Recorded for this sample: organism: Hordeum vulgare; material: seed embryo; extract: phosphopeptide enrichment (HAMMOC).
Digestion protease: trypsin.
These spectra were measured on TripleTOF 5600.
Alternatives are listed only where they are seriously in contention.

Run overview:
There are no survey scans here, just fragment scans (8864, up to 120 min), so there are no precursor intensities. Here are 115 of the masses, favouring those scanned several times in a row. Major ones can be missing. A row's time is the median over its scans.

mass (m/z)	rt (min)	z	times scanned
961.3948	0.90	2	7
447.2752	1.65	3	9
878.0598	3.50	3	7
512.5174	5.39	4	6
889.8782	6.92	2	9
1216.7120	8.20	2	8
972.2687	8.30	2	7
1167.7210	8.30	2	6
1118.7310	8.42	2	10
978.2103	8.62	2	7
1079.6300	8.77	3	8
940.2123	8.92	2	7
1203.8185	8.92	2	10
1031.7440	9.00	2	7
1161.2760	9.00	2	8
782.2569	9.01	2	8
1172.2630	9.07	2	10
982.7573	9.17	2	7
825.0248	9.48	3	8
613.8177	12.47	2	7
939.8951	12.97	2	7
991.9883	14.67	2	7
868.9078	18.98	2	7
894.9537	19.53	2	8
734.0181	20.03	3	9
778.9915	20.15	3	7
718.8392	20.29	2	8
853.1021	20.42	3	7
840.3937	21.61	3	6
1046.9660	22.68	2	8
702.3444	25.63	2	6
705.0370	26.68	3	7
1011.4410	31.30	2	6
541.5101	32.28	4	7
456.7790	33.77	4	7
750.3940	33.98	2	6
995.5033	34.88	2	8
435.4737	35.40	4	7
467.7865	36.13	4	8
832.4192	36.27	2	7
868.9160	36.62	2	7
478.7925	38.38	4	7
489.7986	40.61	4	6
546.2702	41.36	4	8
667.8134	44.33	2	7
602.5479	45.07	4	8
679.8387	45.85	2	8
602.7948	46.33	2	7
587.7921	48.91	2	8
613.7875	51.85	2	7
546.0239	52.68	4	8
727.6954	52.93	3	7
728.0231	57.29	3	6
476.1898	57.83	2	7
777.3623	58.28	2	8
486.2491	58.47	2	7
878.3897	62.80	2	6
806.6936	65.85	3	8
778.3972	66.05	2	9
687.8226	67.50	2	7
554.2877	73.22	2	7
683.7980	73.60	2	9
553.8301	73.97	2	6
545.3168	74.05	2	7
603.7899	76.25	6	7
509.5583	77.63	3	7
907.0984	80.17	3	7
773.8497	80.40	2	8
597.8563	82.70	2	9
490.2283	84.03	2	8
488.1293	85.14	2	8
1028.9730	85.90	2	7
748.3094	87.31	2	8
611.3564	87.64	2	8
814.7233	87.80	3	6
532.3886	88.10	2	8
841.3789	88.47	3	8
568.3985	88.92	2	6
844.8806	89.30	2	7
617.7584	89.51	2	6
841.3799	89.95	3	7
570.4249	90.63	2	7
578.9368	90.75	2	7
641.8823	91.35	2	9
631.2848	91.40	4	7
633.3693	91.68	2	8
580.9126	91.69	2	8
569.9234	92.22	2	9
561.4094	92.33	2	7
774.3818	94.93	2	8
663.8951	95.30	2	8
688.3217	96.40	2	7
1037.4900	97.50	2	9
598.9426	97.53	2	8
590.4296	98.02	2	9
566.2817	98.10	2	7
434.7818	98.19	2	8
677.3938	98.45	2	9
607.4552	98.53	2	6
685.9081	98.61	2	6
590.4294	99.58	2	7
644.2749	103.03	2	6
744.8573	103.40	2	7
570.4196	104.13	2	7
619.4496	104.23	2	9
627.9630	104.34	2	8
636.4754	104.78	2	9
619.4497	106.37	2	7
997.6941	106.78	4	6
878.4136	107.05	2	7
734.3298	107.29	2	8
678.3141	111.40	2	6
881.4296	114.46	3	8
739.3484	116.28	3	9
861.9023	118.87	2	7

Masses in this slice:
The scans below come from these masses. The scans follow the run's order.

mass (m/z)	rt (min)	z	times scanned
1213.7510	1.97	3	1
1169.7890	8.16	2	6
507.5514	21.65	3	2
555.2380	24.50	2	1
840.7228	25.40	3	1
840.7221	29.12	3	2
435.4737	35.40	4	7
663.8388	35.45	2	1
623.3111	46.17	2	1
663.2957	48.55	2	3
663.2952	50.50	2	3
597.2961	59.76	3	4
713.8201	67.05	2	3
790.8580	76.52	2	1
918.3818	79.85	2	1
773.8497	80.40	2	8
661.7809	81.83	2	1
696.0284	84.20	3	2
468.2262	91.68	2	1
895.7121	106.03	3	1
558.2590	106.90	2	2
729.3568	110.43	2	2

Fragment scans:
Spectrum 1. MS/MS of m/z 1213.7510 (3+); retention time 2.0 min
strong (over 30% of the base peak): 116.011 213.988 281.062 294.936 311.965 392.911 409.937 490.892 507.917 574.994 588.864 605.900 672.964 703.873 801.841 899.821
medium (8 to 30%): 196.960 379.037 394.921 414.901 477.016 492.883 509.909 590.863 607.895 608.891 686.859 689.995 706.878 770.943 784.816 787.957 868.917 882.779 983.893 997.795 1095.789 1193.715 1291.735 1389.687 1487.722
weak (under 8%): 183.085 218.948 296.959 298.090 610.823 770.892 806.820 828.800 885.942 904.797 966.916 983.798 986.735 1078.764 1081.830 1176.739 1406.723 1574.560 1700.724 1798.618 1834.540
Fragment assignments: nothing assigned
Top candidate: no confident match

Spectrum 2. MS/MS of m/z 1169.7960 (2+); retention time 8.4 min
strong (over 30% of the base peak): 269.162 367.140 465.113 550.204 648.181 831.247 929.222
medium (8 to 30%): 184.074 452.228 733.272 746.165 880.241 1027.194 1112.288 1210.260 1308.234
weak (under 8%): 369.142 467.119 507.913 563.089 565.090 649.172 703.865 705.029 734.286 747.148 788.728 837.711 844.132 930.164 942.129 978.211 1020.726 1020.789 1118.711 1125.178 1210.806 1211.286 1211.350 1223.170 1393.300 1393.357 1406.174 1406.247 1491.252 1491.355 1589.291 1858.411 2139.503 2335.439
Fragment assignments: nothing assigned
Top candidate: no reliable match

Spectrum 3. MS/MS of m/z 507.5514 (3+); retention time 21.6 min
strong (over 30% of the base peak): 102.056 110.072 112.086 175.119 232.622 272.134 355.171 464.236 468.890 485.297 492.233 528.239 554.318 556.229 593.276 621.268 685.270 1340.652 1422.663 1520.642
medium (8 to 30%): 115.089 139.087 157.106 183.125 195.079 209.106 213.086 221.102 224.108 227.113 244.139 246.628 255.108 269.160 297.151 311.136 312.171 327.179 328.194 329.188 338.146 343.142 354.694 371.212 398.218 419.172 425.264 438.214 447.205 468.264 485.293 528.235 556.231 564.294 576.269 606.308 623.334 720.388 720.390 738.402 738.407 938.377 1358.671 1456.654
Fragment assignments:
m/z 102.06: imm(E)
m/z 110.07: imm(H)
m/z 112.09: imm(R-NH3)
m/z 175.12: y1
m/z 244.14: a2
m/z 255.11: b2-NH3
m/z 272.13: b2
m/z 343.14: b5^2+
m/z 355.17: b3-CH4SO
m/z 371.21: y3-NH3
m/z 419.17: b3
m/z 468.26: y4-NH3
m/z 485.29: y4
m/z 492.23: b4-CH4SO
m/z 528.24: a4
m/z 554.32: y5-H3PO4
m/z 556.23: b4
m/z 576.27: y10-H3PO4^2+
m/z 621.27: b5-CH4SO
m/z 685.27: b5
m/z 738.40: y7-H3PO4
m/z 938.38: b8-H3PO4
m/z 1520.64: prec
Top candidate: RDM(ox)HEPSS(ph)PGRR
Estimated probability: 0.70
Also possible: RDM(ox)HEPS(ph)SPGRR, probability 0.25
These differ only in where the modification sits.

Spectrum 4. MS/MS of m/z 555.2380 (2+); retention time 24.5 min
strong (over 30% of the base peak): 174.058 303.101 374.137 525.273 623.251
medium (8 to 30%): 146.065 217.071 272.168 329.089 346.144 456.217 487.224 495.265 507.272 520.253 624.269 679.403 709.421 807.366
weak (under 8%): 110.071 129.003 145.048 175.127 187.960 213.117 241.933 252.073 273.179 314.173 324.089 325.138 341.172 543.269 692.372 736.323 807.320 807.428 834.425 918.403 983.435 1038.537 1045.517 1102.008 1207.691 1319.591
Fragment assignments:
m/z 146.07: a1
m/z 174.06: b1
m/z 272.17: y2
m/z 303.10: b2
m/z 314.17: int. EAL
m/z 346.14: a3
m/z 374.14: b3
m/z 487.22: b4
m/z 525.27: y5-H3PO4
m/z 623.25: y5
m/z 807.37: y7
m/z 918.40: y8-H2O
Top candidate: (ac)-MEALPSS(ph)PR
Estimated probability: 0.85
Also possible: (ac)-MEALPS(ph)SPR, probability 0.15
These differ only in where the modification sits.

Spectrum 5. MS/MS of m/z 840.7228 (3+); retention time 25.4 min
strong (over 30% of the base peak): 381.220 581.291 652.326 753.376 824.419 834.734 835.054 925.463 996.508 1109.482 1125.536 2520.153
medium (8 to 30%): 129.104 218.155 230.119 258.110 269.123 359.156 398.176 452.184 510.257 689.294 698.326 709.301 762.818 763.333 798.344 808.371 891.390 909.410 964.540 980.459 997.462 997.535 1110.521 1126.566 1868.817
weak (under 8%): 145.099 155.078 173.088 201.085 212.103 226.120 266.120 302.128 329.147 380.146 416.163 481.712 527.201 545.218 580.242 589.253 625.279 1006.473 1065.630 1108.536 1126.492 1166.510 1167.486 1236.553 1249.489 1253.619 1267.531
Fragment assignments:
m/z 201.09: int. AQ(deam)
m/z 258.11: int. QE
m/z 329.15: int. QEA
m/z 359.16: int. TQE
m/z 381.22: y3
m/z 452.18: b5
m/z 481.71: b11-H2O^2+
m/z 510.26: y4
m/z 580.24: b7
m/z 581.29: y5
m/z 625.28: b14-H2O^2+
m/z 652.33: y6
m/z 689.29: b15-H2O^2+
m/z 709.30: b8
m/z 753.38: y7
m/z 762.82: b16^2+
m/z 798.34: b17^2+
m/z 808.37: b9
m/z 824.42: y8
m/z 835.05: prec-NH3^3+
m/z 891.39: b10-H2O
m/z 909.41: b10
m/z 925.46: y9
m/z 980.46: b11
m/z 996.51: y10
m/z 997.46: y20-H2O^2+
m/z 1006.47: y20^2+
m/z 1108.54: y11-NH3
m/z 1109.48: b12
m/z 1125.54: y11
m/z 1166.51: b13
m/z 1236.55: y12-NH3
m/z 1253.62: y12
m/z 1267.53: b14
m/z 1868.82: b20
m/z 2520.15: prec
Top candidate: DAGAHGAQ(deam)VTAEGTQEATATAAEYAK
Estimated probability: 0.95

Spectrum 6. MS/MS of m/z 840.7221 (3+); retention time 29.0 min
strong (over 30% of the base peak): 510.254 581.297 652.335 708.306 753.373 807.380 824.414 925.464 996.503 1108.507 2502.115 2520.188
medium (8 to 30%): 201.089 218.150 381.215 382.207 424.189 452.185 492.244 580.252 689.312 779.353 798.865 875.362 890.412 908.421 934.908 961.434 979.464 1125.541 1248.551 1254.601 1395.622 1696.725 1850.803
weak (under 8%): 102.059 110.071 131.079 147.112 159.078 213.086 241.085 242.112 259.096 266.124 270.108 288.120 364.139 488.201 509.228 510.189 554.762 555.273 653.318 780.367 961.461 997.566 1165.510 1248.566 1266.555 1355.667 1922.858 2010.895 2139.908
The same precursor as scan 5, but 4 min later. A modification may sit on another residue here, which would move the fragments between the two sites. Shared peaks include that scan's y4, y5, y6, y7, y8, y9, y10 and y11.
Fragment assignments:
m/z 110.07: imm(H)
m/z 147.11: y1
m/z 159.08: a2
m/z 201.09: int. AE
m/z 218.15: y2
m/z 266.12: int. GAH
m/z 270.11: int. EGT-H2O
m/z 288.12: int. EGT
m/z 381.22: y3
m/z 452.19: b5
m/z 492.24: y4-H2O
m/z 510.25: y4
m/z 554.76: b12^2+
m/z 580.25: b7
m/z 581.30: y5
m/z 652.34: y6
m/z 689.31: b15-H2O^2+
m/z 708.31: b8
m/z 753.37: y7
m/z 807.38: b9
m/z 824.41: y8
m/z 890.41: b10-H2O
m/z 908.42: b10
m/z 925.46: y9
m/z 934.91: b20^2+
m/z 961.43: b21-H2O^2+
m/z 961.46: b11-H2O
m/z 979.46: b11
m/z 996.50: y10
m/z 1108.51: b12
m/z 1125.54: y11
m/z 1165.51: b13
m/z 1248.57: b14-H2O
m/z 1254.60: y12
m/z 1266.56: b14
m/z 1395.62: b15
m/z 1696.73: b18
m/z 1850.80: b20-H2O
m/z 1922.86: b21-NH3
m/z 2010.90: b22
m/z 2139.91: b23
Top candidate: DAGAHGAQVTAEGTQ(deam)EATATAAEYAK
Estimated probability: 0.90
Also possible: DAGAHGAQVTAEGTQEATATAAEYAK selected as M+1, probability 0.05
The 1 Da shift has two readings: isotope or deamidation.

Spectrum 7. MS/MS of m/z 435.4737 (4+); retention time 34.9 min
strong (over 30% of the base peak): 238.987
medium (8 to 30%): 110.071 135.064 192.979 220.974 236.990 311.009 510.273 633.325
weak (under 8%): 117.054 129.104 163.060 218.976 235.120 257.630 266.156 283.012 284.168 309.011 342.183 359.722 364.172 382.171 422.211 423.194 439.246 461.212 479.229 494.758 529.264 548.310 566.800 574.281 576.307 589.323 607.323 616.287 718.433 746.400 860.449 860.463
Fragment assignments:
m/z 110.07: imm(H)
m/z 129.10: y1-H2O
m/z 284.17: y2
m/z 342.18: b3
m/z 422.21: b4-NH3
m/z 439.25: b4
m/z 461.21: int. PPEH
m/z 494.76: b9^2+
m/z 510.27: y4
m/z 529.26: b10-H2O^2+
m/z 548.31: a5
m/z 576.31: b5
m/z 607.32: y5
m/z 616.29: b6-NH3
m/z 633.33: b6
m/z 746.40: b7
m/z 860.45: b8
Top candidate: NARPHGINQSGPPEHK
Estimated probability: 0.99

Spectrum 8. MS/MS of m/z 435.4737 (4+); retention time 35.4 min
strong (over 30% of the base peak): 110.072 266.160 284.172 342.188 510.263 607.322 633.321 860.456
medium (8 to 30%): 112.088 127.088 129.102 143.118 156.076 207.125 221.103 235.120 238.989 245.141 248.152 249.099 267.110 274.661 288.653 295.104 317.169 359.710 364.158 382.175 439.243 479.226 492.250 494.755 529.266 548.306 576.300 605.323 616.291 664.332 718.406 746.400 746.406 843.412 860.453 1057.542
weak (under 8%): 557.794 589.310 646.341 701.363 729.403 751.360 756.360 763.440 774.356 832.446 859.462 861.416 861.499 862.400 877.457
The same precursor as scan 7. Shared peaks include that scan's b5, b6, b7, b8, b9^2+, y2, y4 and y5.
Fragment assignments:
m/z 110.07: imm(H)
m/z 112.09: imm(R-NH3)
m/z 129.10: y1-H2O
m/z 207.13: int. PH-CO
m/z 235.12: int. PH
m/z 249.10: int. EH-H2O
m/z 266.16: y2-H2O
m/z 267.11: int. EH
m/z 284.17: y2
m/z 288.65: b5^2+
m/z 317.17: b6^2+
m/z 342.19: b3
m/z 364.16: int. PEH
m/z 439.24: b4
m/z 492.25: y4-H2O
m/z 494.76: b9^2+
m/z 510.26: y4
m/z 529.27: b10-H2O^2+
m/z 548.31: a5
m/z 576.30: b5
m/z 589.31: y5-H2O
m/z 605.32: a6
m/z 607.32: y5
m/z 616.29: b6-NH3
m/z 633.32: b6
m/z 646.34: y6-H2O
m/z 664.33: y6
m/z 718.41: a7
m/z 746.41: b7
m/z 751.36: y7
m/z 843.41: b8-NH3
m/z 860.45: b8
m/z 861.42: y8-H2O
m/z 862.40: y8-NH3
m/z 1057.54: b10-H2O
Top candidate: NARPHGINQSGPPEHK
Estimated probability: 0.99

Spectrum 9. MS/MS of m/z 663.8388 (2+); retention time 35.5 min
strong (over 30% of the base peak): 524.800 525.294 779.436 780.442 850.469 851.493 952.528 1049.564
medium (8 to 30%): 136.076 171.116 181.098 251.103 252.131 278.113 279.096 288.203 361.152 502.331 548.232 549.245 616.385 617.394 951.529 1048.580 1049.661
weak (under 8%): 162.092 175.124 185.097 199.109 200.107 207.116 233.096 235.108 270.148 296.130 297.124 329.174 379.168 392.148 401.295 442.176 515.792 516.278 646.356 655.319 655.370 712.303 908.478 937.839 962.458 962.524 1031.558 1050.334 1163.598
Fragment assignments:
m/z 136.08: imm(Y)
m/z 251.10: a2
m/z 279.10: b2
m/z 288.20: y2
m/z 401.30: y3
m/z 502.33: y4
m/z 515.79: y9-H2O^2+
m/z 516.28: y9-NH3^2+
m/z 524.80: y9^2+
m/z 548.23: b5
m/z 616.39: y5
m/z 655.32: prec-NH3^2+
m/z 779.44: y6
m/z 850.47: y7
m/z 951.53: y8
m/z 1031.56: y9-NH3
m/z 1048.58: y9
m/z 1163.60: y10
Top candidate: YDPTAYNTILR
Estimated probability: 0.99

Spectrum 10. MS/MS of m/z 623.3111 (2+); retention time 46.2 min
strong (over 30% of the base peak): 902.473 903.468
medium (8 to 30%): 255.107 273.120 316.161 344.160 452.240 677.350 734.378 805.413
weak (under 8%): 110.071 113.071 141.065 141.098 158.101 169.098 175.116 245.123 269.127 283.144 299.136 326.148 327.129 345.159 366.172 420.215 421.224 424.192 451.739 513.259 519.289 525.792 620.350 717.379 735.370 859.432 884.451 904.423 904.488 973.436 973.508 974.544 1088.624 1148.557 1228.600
Fragment assignments:
m/z 141.07: b2-H2O
m/z 169.10: int. AP
m/z 175.12: y1
m/z 245.12: a3
m/z 255.11: b3-H2O
m/z 273.12: b3
m/z 316.16: a4
m/z 326.15: b4-H2O
m/z 327.13: b4-NH3
m/z 344.16: b4
m/z 420.22: y4
m/z 451.74: y10^2+
m/z 519.29: y5
m/z 677.35: y7
m/z 734.38: y8
m/z 805.41: y9
m/z 884.45: y10-H2O
m/z 902.47: y10
m/z 973.51: y11
Top candidate: GTNAPAGGTVASSR
Estimated probability: 0.99

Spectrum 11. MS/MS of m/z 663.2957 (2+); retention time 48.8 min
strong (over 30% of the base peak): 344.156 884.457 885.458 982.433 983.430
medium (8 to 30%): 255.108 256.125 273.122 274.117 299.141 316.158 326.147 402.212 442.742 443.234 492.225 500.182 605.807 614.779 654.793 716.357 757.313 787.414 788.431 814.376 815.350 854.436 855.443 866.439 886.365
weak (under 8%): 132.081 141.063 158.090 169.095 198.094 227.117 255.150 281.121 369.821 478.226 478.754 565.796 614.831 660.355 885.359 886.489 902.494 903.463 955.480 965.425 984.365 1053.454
Relative to scan 10, the neutral mass is about 79.97 Da heavier. Shared peaks include scan 10's b3 and b4. Moved by the same mass: that scan's y4 to 500.18, y7 to 757.31, y10 to 982.43, y11 to 1053.45.
Fragment assignments:
m/z 141.06: b2-H2O
m/z 158.09: y1-NH3
m/z 255.11: b3-H2O
m/z 273.12: b3
m/z 316.16: a4
m/z 326.15: b4-H2O
m/z 344.16: b4
m/z 402.21: y4-H3PO4
m/z 500.18: y4
m/z 654.79: prec-NH3^2+
m/z 716.36: y8-H3PO4
m/z 757.31: y7
m/z 787.41: y9-H3PO4
m/z 884.46: y10-H3PO4
m/z 955.48: y11-H3PO4
m/z 965.43: y10-NH3
m/z 982.43: y10
m/z 1053.45: y11
Top candidate: GTNAPAGGTVASS(ph)R
Estimated probability: 0.50
Also possible: GTNAPAGGTVAS(ph)SR, probability 0.35
These differ only in where the modification sits.

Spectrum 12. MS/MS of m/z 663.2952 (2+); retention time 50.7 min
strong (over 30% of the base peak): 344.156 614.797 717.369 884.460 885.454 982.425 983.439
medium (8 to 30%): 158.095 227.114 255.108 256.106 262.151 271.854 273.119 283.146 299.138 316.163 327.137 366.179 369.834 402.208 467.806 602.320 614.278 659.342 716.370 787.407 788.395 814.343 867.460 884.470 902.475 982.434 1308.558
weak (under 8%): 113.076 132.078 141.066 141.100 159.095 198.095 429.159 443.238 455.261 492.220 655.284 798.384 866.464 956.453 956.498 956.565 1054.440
Against scan 10, this peptide measures about 79.97 Da heavier. Shared peaks include scan 10's b3 and b4. Shifted by that mass: scan 10's y8 to 814.34, y10 to 982.43.
Fragment assignments:
m/z 141.07: b2-H2O
m/z 158.10: y1-NH3
m/z 255.11: b3-H2O
m/z 262.15: y2
m/z 273.12: b3
m/z 316.16: a4
m/z 344.16: b4
m/z 402.21: y4-H3PO4
m/z 602.32: y6-H3PO4
m/z 659.34: y7-H3PO4
m/z 716.37: y8-H3PO4
m/z 787.41: y9-H3PO4
m/z 814.34: y8
m/z 884.46: y10-H3PO4
m/z 982.43: y10
Top candidate: GTNAPAGGTVAS(ph)SR
Estimated probability: 0.90
Also possible: GTNAPAGGTVASS(ph)R, probability 0.05
These differ only in where the modification sits.

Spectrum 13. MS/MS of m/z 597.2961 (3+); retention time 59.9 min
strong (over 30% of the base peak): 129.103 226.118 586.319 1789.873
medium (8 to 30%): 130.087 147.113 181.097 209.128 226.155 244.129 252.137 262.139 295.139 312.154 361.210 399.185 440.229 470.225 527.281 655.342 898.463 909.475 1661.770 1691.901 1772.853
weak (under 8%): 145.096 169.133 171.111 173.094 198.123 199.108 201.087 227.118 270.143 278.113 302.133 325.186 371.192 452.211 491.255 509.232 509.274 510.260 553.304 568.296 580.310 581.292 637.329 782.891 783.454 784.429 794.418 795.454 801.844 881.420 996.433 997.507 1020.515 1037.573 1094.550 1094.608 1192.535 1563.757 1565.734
Fragment assignments:
m/z 129.10: y1-H2O
m/z 130.09: y1-NH3
m/z 147.11: y1
m/z 209.13: b2-NH3
m/z 226.16: b2
m/z 244.13: y2-H2O
m/z 262.14: y2
m/z 270.14: int. PTA
m/z 302.13: int. TAE
m/z 312.15: int. PVD
m/z 325.19: int. PQV
m/z 361.21: y3
m/z 399.19: int. PTAE
m/z 470.23: int. PTAEA
m/z 509.27: b5-H2O
m/z 510.26: b5-NH3
m/z 527.28: b5
m/z 580.31: b6-H2O
m/z 581.29: b6-NH3
m/z 586.32: y5
m/z 655.34: y6-H3PO4
m/z 881.42: y7
m/z 898.46: y8-H3PO4
m/z 909.48: b9
m/z 996.43: y8
m/z 1037.57: b10
m/z 1661.77: y15
m/z 1789.87: prec
Top candidate: KPTAEAPVDKS(ph)PQVDK
Estimated probability: 0.99

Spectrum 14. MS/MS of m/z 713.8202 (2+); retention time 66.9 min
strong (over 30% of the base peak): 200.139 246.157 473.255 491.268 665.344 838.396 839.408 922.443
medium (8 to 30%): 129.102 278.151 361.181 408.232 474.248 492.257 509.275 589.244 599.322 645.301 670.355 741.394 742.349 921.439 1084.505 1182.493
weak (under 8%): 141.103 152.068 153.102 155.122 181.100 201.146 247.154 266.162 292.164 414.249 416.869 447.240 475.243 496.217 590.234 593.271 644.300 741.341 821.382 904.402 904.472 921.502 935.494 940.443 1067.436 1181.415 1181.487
Fragment assignments:
m/z 181.10: a2
m/z 246.16: y2
m/z 292.16: int. PPP
m/z 361.18: y3
m/z 408.23: b4
m/z 491.27: b5-H3PO4
m/z 589.24: b5
m/z 644.30: y6
m/z 741.34: y7
m/z 821.38: y8-NH3
m/z 838.40: y8
m/z 921.44: y9-H3PO4
m/z 1181.49: b11
Top candidate: (pyro)-QPAKT(ph)PPPADDAR
Estimated probability: 0.99

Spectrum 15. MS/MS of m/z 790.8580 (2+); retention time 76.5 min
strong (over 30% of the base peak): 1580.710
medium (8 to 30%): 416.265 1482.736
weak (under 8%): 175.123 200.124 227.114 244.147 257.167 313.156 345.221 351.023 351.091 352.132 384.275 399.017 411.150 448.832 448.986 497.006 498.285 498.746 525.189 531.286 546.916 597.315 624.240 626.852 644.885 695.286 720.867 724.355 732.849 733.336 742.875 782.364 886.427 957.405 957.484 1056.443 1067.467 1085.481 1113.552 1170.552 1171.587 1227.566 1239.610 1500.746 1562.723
Fragment assignments:
m/z 227.11: b2-NH3
m/z 313.16: b3-H3PO4
m/z 345.22: y3
m/z 416.27: y4
m/z 525.19: b5
m/z 531.29: y5
m/z 597.32: b7-H3PO4
m/z 624.24: b6
m/z 695.29: b7
m/z 886.43: y8
m/z 1067.47: b11-H3PO4
m/z 1113.55: y11
m/z 1170.55: y12
m/z 1239.61: y13-H3PO4
m/z 1580.71: prec
Top candidate: SRS(ph)GGVAPEEDAAVR
Estimated probability: 0.90
Also possible: S(ph)RSGGVAPEEDAAVR, probability 0.10
These differ only in where the modification sits.

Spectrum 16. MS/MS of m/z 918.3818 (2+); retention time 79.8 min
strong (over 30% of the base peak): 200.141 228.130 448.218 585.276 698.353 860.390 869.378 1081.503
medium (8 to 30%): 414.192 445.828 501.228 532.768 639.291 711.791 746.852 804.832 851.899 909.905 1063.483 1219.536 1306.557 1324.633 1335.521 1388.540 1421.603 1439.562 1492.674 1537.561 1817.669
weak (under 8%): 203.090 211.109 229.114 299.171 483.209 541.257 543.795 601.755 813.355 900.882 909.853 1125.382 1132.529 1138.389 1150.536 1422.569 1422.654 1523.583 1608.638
Fragment assignments:
m/z 200.14: a2
m/z 211.11: b2-NH3
m/z 228.13: b2
m/z 299.17: b3
m/z 414.19: b4
m/z 448.22: y4
m/z 501.23: b5
m/z 541.26: y10^2+
m/z 585.28: y5
m/z 698.35: y6
m/z 711.79: y13^2+
m/z 804.83: y15^2+
m/z 869.38: prec-H3PO4^2+
m/z 909.85: prec-NH3^2+
m/z 1063.48: y10-H2O
m/z 1081.50: y10
m/z 1138.39: b11
m/z 1150.54: y11-H3PO4
m/z 1335.52: y12
m/z 1388.54: b13
m/z 1422.57: y13
m/z 1537.56: y14
m/z 1608.64: y15
Top candidate: NIADSSS(ph)PGNDIHGSER
Estimated probability: 0.95

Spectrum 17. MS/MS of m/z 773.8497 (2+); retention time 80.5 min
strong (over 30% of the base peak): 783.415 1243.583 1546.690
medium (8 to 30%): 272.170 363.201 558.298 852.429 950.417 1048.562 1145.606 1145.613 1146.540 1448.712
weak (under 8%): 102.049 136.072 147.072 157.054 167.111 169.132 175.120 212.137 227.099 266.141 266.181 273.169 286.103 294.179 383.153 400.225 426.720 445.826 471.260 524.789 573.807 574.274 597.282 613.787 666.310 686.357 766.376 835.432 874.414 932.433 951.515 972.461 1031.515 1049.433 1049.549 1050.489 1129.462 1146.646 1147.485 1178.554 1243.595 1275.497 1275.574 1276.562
Fragment assignments:
m/z 175.12: y1
m/z 272.17: y2
m/z 286.10: b3-H2O
m/z 294.18: int. PPV
m/z 383.15: b4-H2O
m/z 400.23: y3
m/z 426.72: y8-H3PO4^2+
m/z 471.26: y4
m/z 524.79: y10-H3PO4^2+
m/z 558.30: y5
m/z 597.28: b6
m/z 613.79: y11-NH3^2+
m/z 666.31: b7-H3PO4
m/z 686.36: y6
m/z 766.38: y7-NH3
m/z 783.42: y7
m/z 852.43: y8-H3PO4
m/z 950.42: y8
m/z 951.52: y9-H3PO4
m/z 1048.56: y10-H3PO4
m/z 1129.46: b11-H2O
m/z 1145.61: y11-H3PO4
m/z 1146.54: y10
m/z 1147.49: b11
m/z 1243.58: y11
m/z 1546.69: prec
Top candidate: SSEPPVS(ph)PQSAQPR
Estimated probability: 0.99

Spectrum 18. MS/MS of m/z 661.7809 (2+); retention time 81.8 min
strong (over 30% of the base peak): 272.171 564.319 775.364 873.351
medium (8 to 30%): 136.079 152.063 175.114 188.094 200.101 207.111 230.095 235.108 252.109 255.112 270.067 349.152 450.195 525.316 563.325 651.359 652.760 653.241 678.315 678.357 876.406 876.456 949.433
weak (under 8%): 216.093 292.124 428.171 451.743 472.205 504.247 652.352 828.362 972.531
Fragment assignments:
m/z 136.08: imm(Y)
m/z 207.11: a2
m/z 235.11: b2
m/z 272.17: y2
m/z 292.12: b3
m/z 349.15: b4
Top candidate: AYGGALLS(ph)T(ph)GPR
Estimated probability: 0.90

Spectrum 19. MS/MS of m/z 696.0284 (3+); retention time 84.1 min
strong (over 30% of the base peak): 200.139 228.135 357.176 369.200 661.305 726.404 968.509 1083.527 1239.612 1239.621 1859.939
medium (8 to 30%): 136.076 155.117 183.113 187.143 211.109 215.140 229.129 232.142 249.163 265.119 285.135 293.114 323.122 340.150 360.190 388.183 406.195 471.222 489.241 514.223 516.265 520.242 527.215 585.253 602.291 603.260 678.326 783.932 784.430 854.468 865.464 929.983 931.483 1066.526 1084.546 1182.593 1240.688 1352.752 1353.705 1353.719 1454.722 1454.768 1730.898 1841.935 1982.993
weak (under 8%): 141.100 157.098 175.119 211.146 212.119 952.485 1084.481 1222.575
Fragment assignments:
m/z 136.08: imm(Y)
m/z 157.10: int. GV
m/z 175.12: y1
m/z 187.14: int. LT-CO
m/z 200.14: a2
m/z 211.11: b2-NH3
m/z 211.15: int. PL
m/z 215.14: int. LT
m/z 228.14: b2
m/z 232.14: y2
m/z 265.12: int. EY-CO
m/z 285.14: int. FH
m/z 293.11: int. EY
m/z 340.15: b3-NH3
m/z 357.18: b3
m/z 369.20: y3
m/z 406.20: int. IEY
m/z 516.27: y4
m/z 520.24: b4
m/z 726.40: y6
m/z 783.93: y14^2+
m/z 784.43: y14^2+ 13C
m/z 854.47: y7
m/z 865.46: y15^2+
m/z 929.98: y16^2+
m/z 968.51: y8
m/z 1066.53: y9-NH3
m/z 1083.53: y9
m/z 1182.59: y10
m/z 1222.58: y11-NH3
m/z 1239.62: y11
m/z 1841.94: y16-NH3
Top candidate: NIEYLTLGVDNQPLFHGR
Estimated probability: 0.99

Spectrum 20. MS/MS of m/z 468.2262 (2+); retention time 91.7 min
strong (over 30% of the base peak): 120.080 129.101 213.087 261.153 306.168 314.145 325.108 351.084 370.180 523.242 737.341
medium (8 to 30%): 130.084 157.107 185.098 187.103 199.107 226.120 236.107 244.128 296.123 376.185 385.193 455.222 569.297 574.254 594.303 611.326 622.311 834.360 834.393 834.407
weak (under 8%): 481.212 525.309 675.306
Fragment assignments:
m/z 120.08: imm(F)
m/z 129.10: y1-H2O
m/z 130.08: y1-NH3
m/z 199.11: b2
m/z 244.13: y2-NH3
m/z 261.15: y2
m/z 296.12: b3-H2O
m/z 376.19: y3
m/z 523.24: y4
m/z 622.31: y5
m/z 675.31: b6
m/z 737.34: y6
m/z 834.39: y7
Top candidate: TPDVFDNK
Estimated probability: 0.99

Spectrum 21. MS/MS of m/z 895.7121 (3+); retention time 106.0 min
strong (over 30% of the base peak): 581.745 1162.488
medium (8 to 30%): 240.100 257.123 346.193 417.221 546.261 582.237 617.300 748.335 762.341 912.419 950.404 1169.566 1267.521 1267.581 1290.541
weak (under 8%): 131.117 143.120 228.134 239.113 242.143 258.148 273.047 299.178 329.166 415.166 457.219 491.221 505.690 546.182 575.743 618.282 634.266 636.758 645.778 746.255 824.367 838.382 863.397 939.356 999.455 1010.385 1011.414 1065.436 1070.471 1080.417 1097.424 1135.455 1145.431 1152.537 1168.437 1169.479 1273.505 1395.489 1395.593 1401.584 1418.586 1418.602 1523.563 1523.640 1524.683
Fragment assignments:
m/z 228.13: int. VQ
m/z 257.12: int. QQ
m/z 417.22: y4
m/z 546.26: y5
m/z 581.75: y11^2+
m/z 617.30: y6
m/z 636.76: y12-H2O^2+
m/z 645.78: y12^2+
m/z 748.34: y7
m/z 838.38: y16^2+
m/z 912.42: b10-H3PO4
m/z 939.36: b9
m/z 950.40: y9
m/z 999.46: b11-H3PO4
m/z 1010.39: b10
m/z 1065.44: y10
m/z 1070.47: b12-H3PO4
m/z 1080.42: b11-NH3
m/z 1097.42: b11
m/z 1135.46: y22^2+
m/z 1145.43: y11-NH3
m/z 1162.49: y11
m/z 1169.57: b13-H3PO4
m/z 1267.52: b13
m/z 1273.51: y12-NH3
m/z 1290.54: y12
m/z 1395.59: b14
m/z 1401.58: y13-NH3
m/z 1418.60: y13
m/z 1523.64: b15
Top candidate: LQSSGS(ph)GNQASAVQQPDSDMAEANGR
Estimated probability: 0.45
Also possible: LQS(ph)SGSGNQASAVQQPDSDMAEANGR, probability 0.30; LQSS(ph)GSGNQASAVQQPDSDMAEANGR, probability 0.25
These differ only in where the modification sits.

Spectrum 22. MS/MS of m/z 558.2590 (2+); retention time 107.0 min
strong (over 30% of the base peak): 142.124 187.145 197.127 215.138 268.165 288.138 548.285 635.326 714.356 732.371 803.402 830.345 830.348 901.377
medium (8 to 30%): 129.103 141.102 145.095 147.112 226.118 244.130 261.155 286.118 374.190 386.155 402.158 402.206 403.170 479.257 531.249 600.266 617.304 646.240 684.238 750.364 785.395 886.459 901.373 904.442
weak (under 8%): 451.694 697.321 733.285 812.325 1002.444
Fragment assignments:
m/z 129.10: y1-H2O
m/z 147.11: y1
m/z 187.15: a2
m/z 197.13: b2-H2O
m/z 215.14: b2
m/z 244.13: y2-NH3
m/z 261.16: y2
m/z 268.17: b3-H2O
m/z 402.21: y8-H3PO4^2+
m/z 479.26: y4
m/z 548.29: y5-H3PO4
m/z 635.33: y6-H3PO4
m/z 684.24: int. PSS(ph)FAN
m/z 732.37: y7-H3PO4
m/z 733.29: y6
m/z 803.40: y8-H3PO4
m/z 812.33: y7-H2O
m/z 830.35: y7
m/z 901.38: y8
m/z 904.44: y9-H3PO4
m/z 1002.44: y9
Top candidate: LTAPSS(ph)FANK
Estimated probability: 0.90
Also possible: LTAPS(ph)SFANK, probability 0.05
These differ only in where the modification sits.

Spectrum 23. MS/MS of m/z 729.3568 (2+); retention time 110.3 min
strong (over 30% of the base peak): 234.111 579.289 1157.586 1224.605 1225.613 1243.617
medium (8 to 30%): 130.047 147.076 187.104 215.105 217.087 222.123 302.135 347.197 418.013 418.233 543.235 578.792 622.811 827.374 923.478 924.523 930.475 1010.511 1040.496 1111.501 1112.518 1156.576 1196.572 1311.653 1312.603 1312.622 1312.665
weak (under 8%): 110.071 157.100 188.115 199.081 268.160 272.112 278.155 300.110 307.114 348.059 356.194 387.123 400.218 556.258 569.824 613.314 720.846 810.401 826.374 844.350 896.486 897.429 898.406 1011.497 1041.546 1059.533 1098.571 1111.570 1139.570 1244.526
Fragment assignments:
m/z 147.08: y1
m/z 187.10: a2
m/z 215.11: b2
m/z 234.11: y2
m/z 302.14: b3
m/z 347.20: y3
m/z 400.22: y4-H2O
m/z 418.23: y4
m/z 543.24: int. PEC(cam)R
m/z 556.26: b10^2+
m/z 578.79: y10^2+
m/z 613.31: y11-H2O^2+
m/z 720.85: prec-NH3^2+
m/z 844.35: b7
m/z 930.48: y8
m/z 1040.50: b9
m/z 1059.53: y9
m/z 1111.50: b10
m/z 1139.57: y10-NH3
m/z 1156.58: y10
m/z 1224.61: b11
m/z 1225.61: y11-H2O
m/z 1243.62: y11
m/z 1311.65: b12
Top candidate: DVSPEC(cam)RPVALSQ
Estimated probability: 0.99

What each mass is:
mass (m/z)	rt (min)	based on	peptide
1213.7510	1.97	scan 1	unknown
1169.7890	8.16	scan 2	unknown
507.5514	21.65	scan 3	RDM(ox)HEPSS(ph)PGRR (site uncertain)
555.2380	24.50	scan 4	(ac)-MEALPSS(ph)PR (site uncertain)
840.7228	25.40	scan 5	DAGAHGAQ(deam)VTAEGTQEATATAAEYAK
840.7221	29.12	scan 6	DAGAHGAQVTAEGTQ(deam)EATATAAEYAK
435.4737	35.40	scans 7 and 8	NARPHGINQSGPPEHK
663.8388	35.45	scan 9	YDPTAYNTILR
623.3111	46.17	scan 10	GTNAPAGGTVASSR
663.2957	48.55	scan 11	GTNAPAGGTVASS(ph)R (site uncertain)
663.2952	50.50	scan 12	GTNAPAGGTVAS(ph)SR (site uncertain)
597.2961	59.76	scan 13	KPTAEAPVDKS(ph)PQVDK
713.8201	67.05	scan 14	(pyro)-QPAKT(ph)PPPADDAR
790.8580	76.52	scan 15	SRS(ph)GGVAPEEDAAVR (site uncertain)
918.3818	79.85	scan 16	NIADSSS(ph)PGNDIHGSER
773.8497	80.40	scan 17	SSEPPVS(ph)PQSAQPR
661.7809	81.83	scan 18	AYGGALLS(ph)T(ph)GPR
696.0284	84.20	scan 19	NIEYLTLGVDNQPLFHGR
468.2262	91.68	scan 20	TPDVFDNK
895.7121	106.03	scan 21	LQSSGS(ph)GNQASAVQQPDSDMAEANGR (site uncertain)
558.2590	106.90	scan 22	LTAPSS(ph)FANK (site uncertain)
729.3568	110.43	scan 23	DVSPEC(cam)RPVALSQ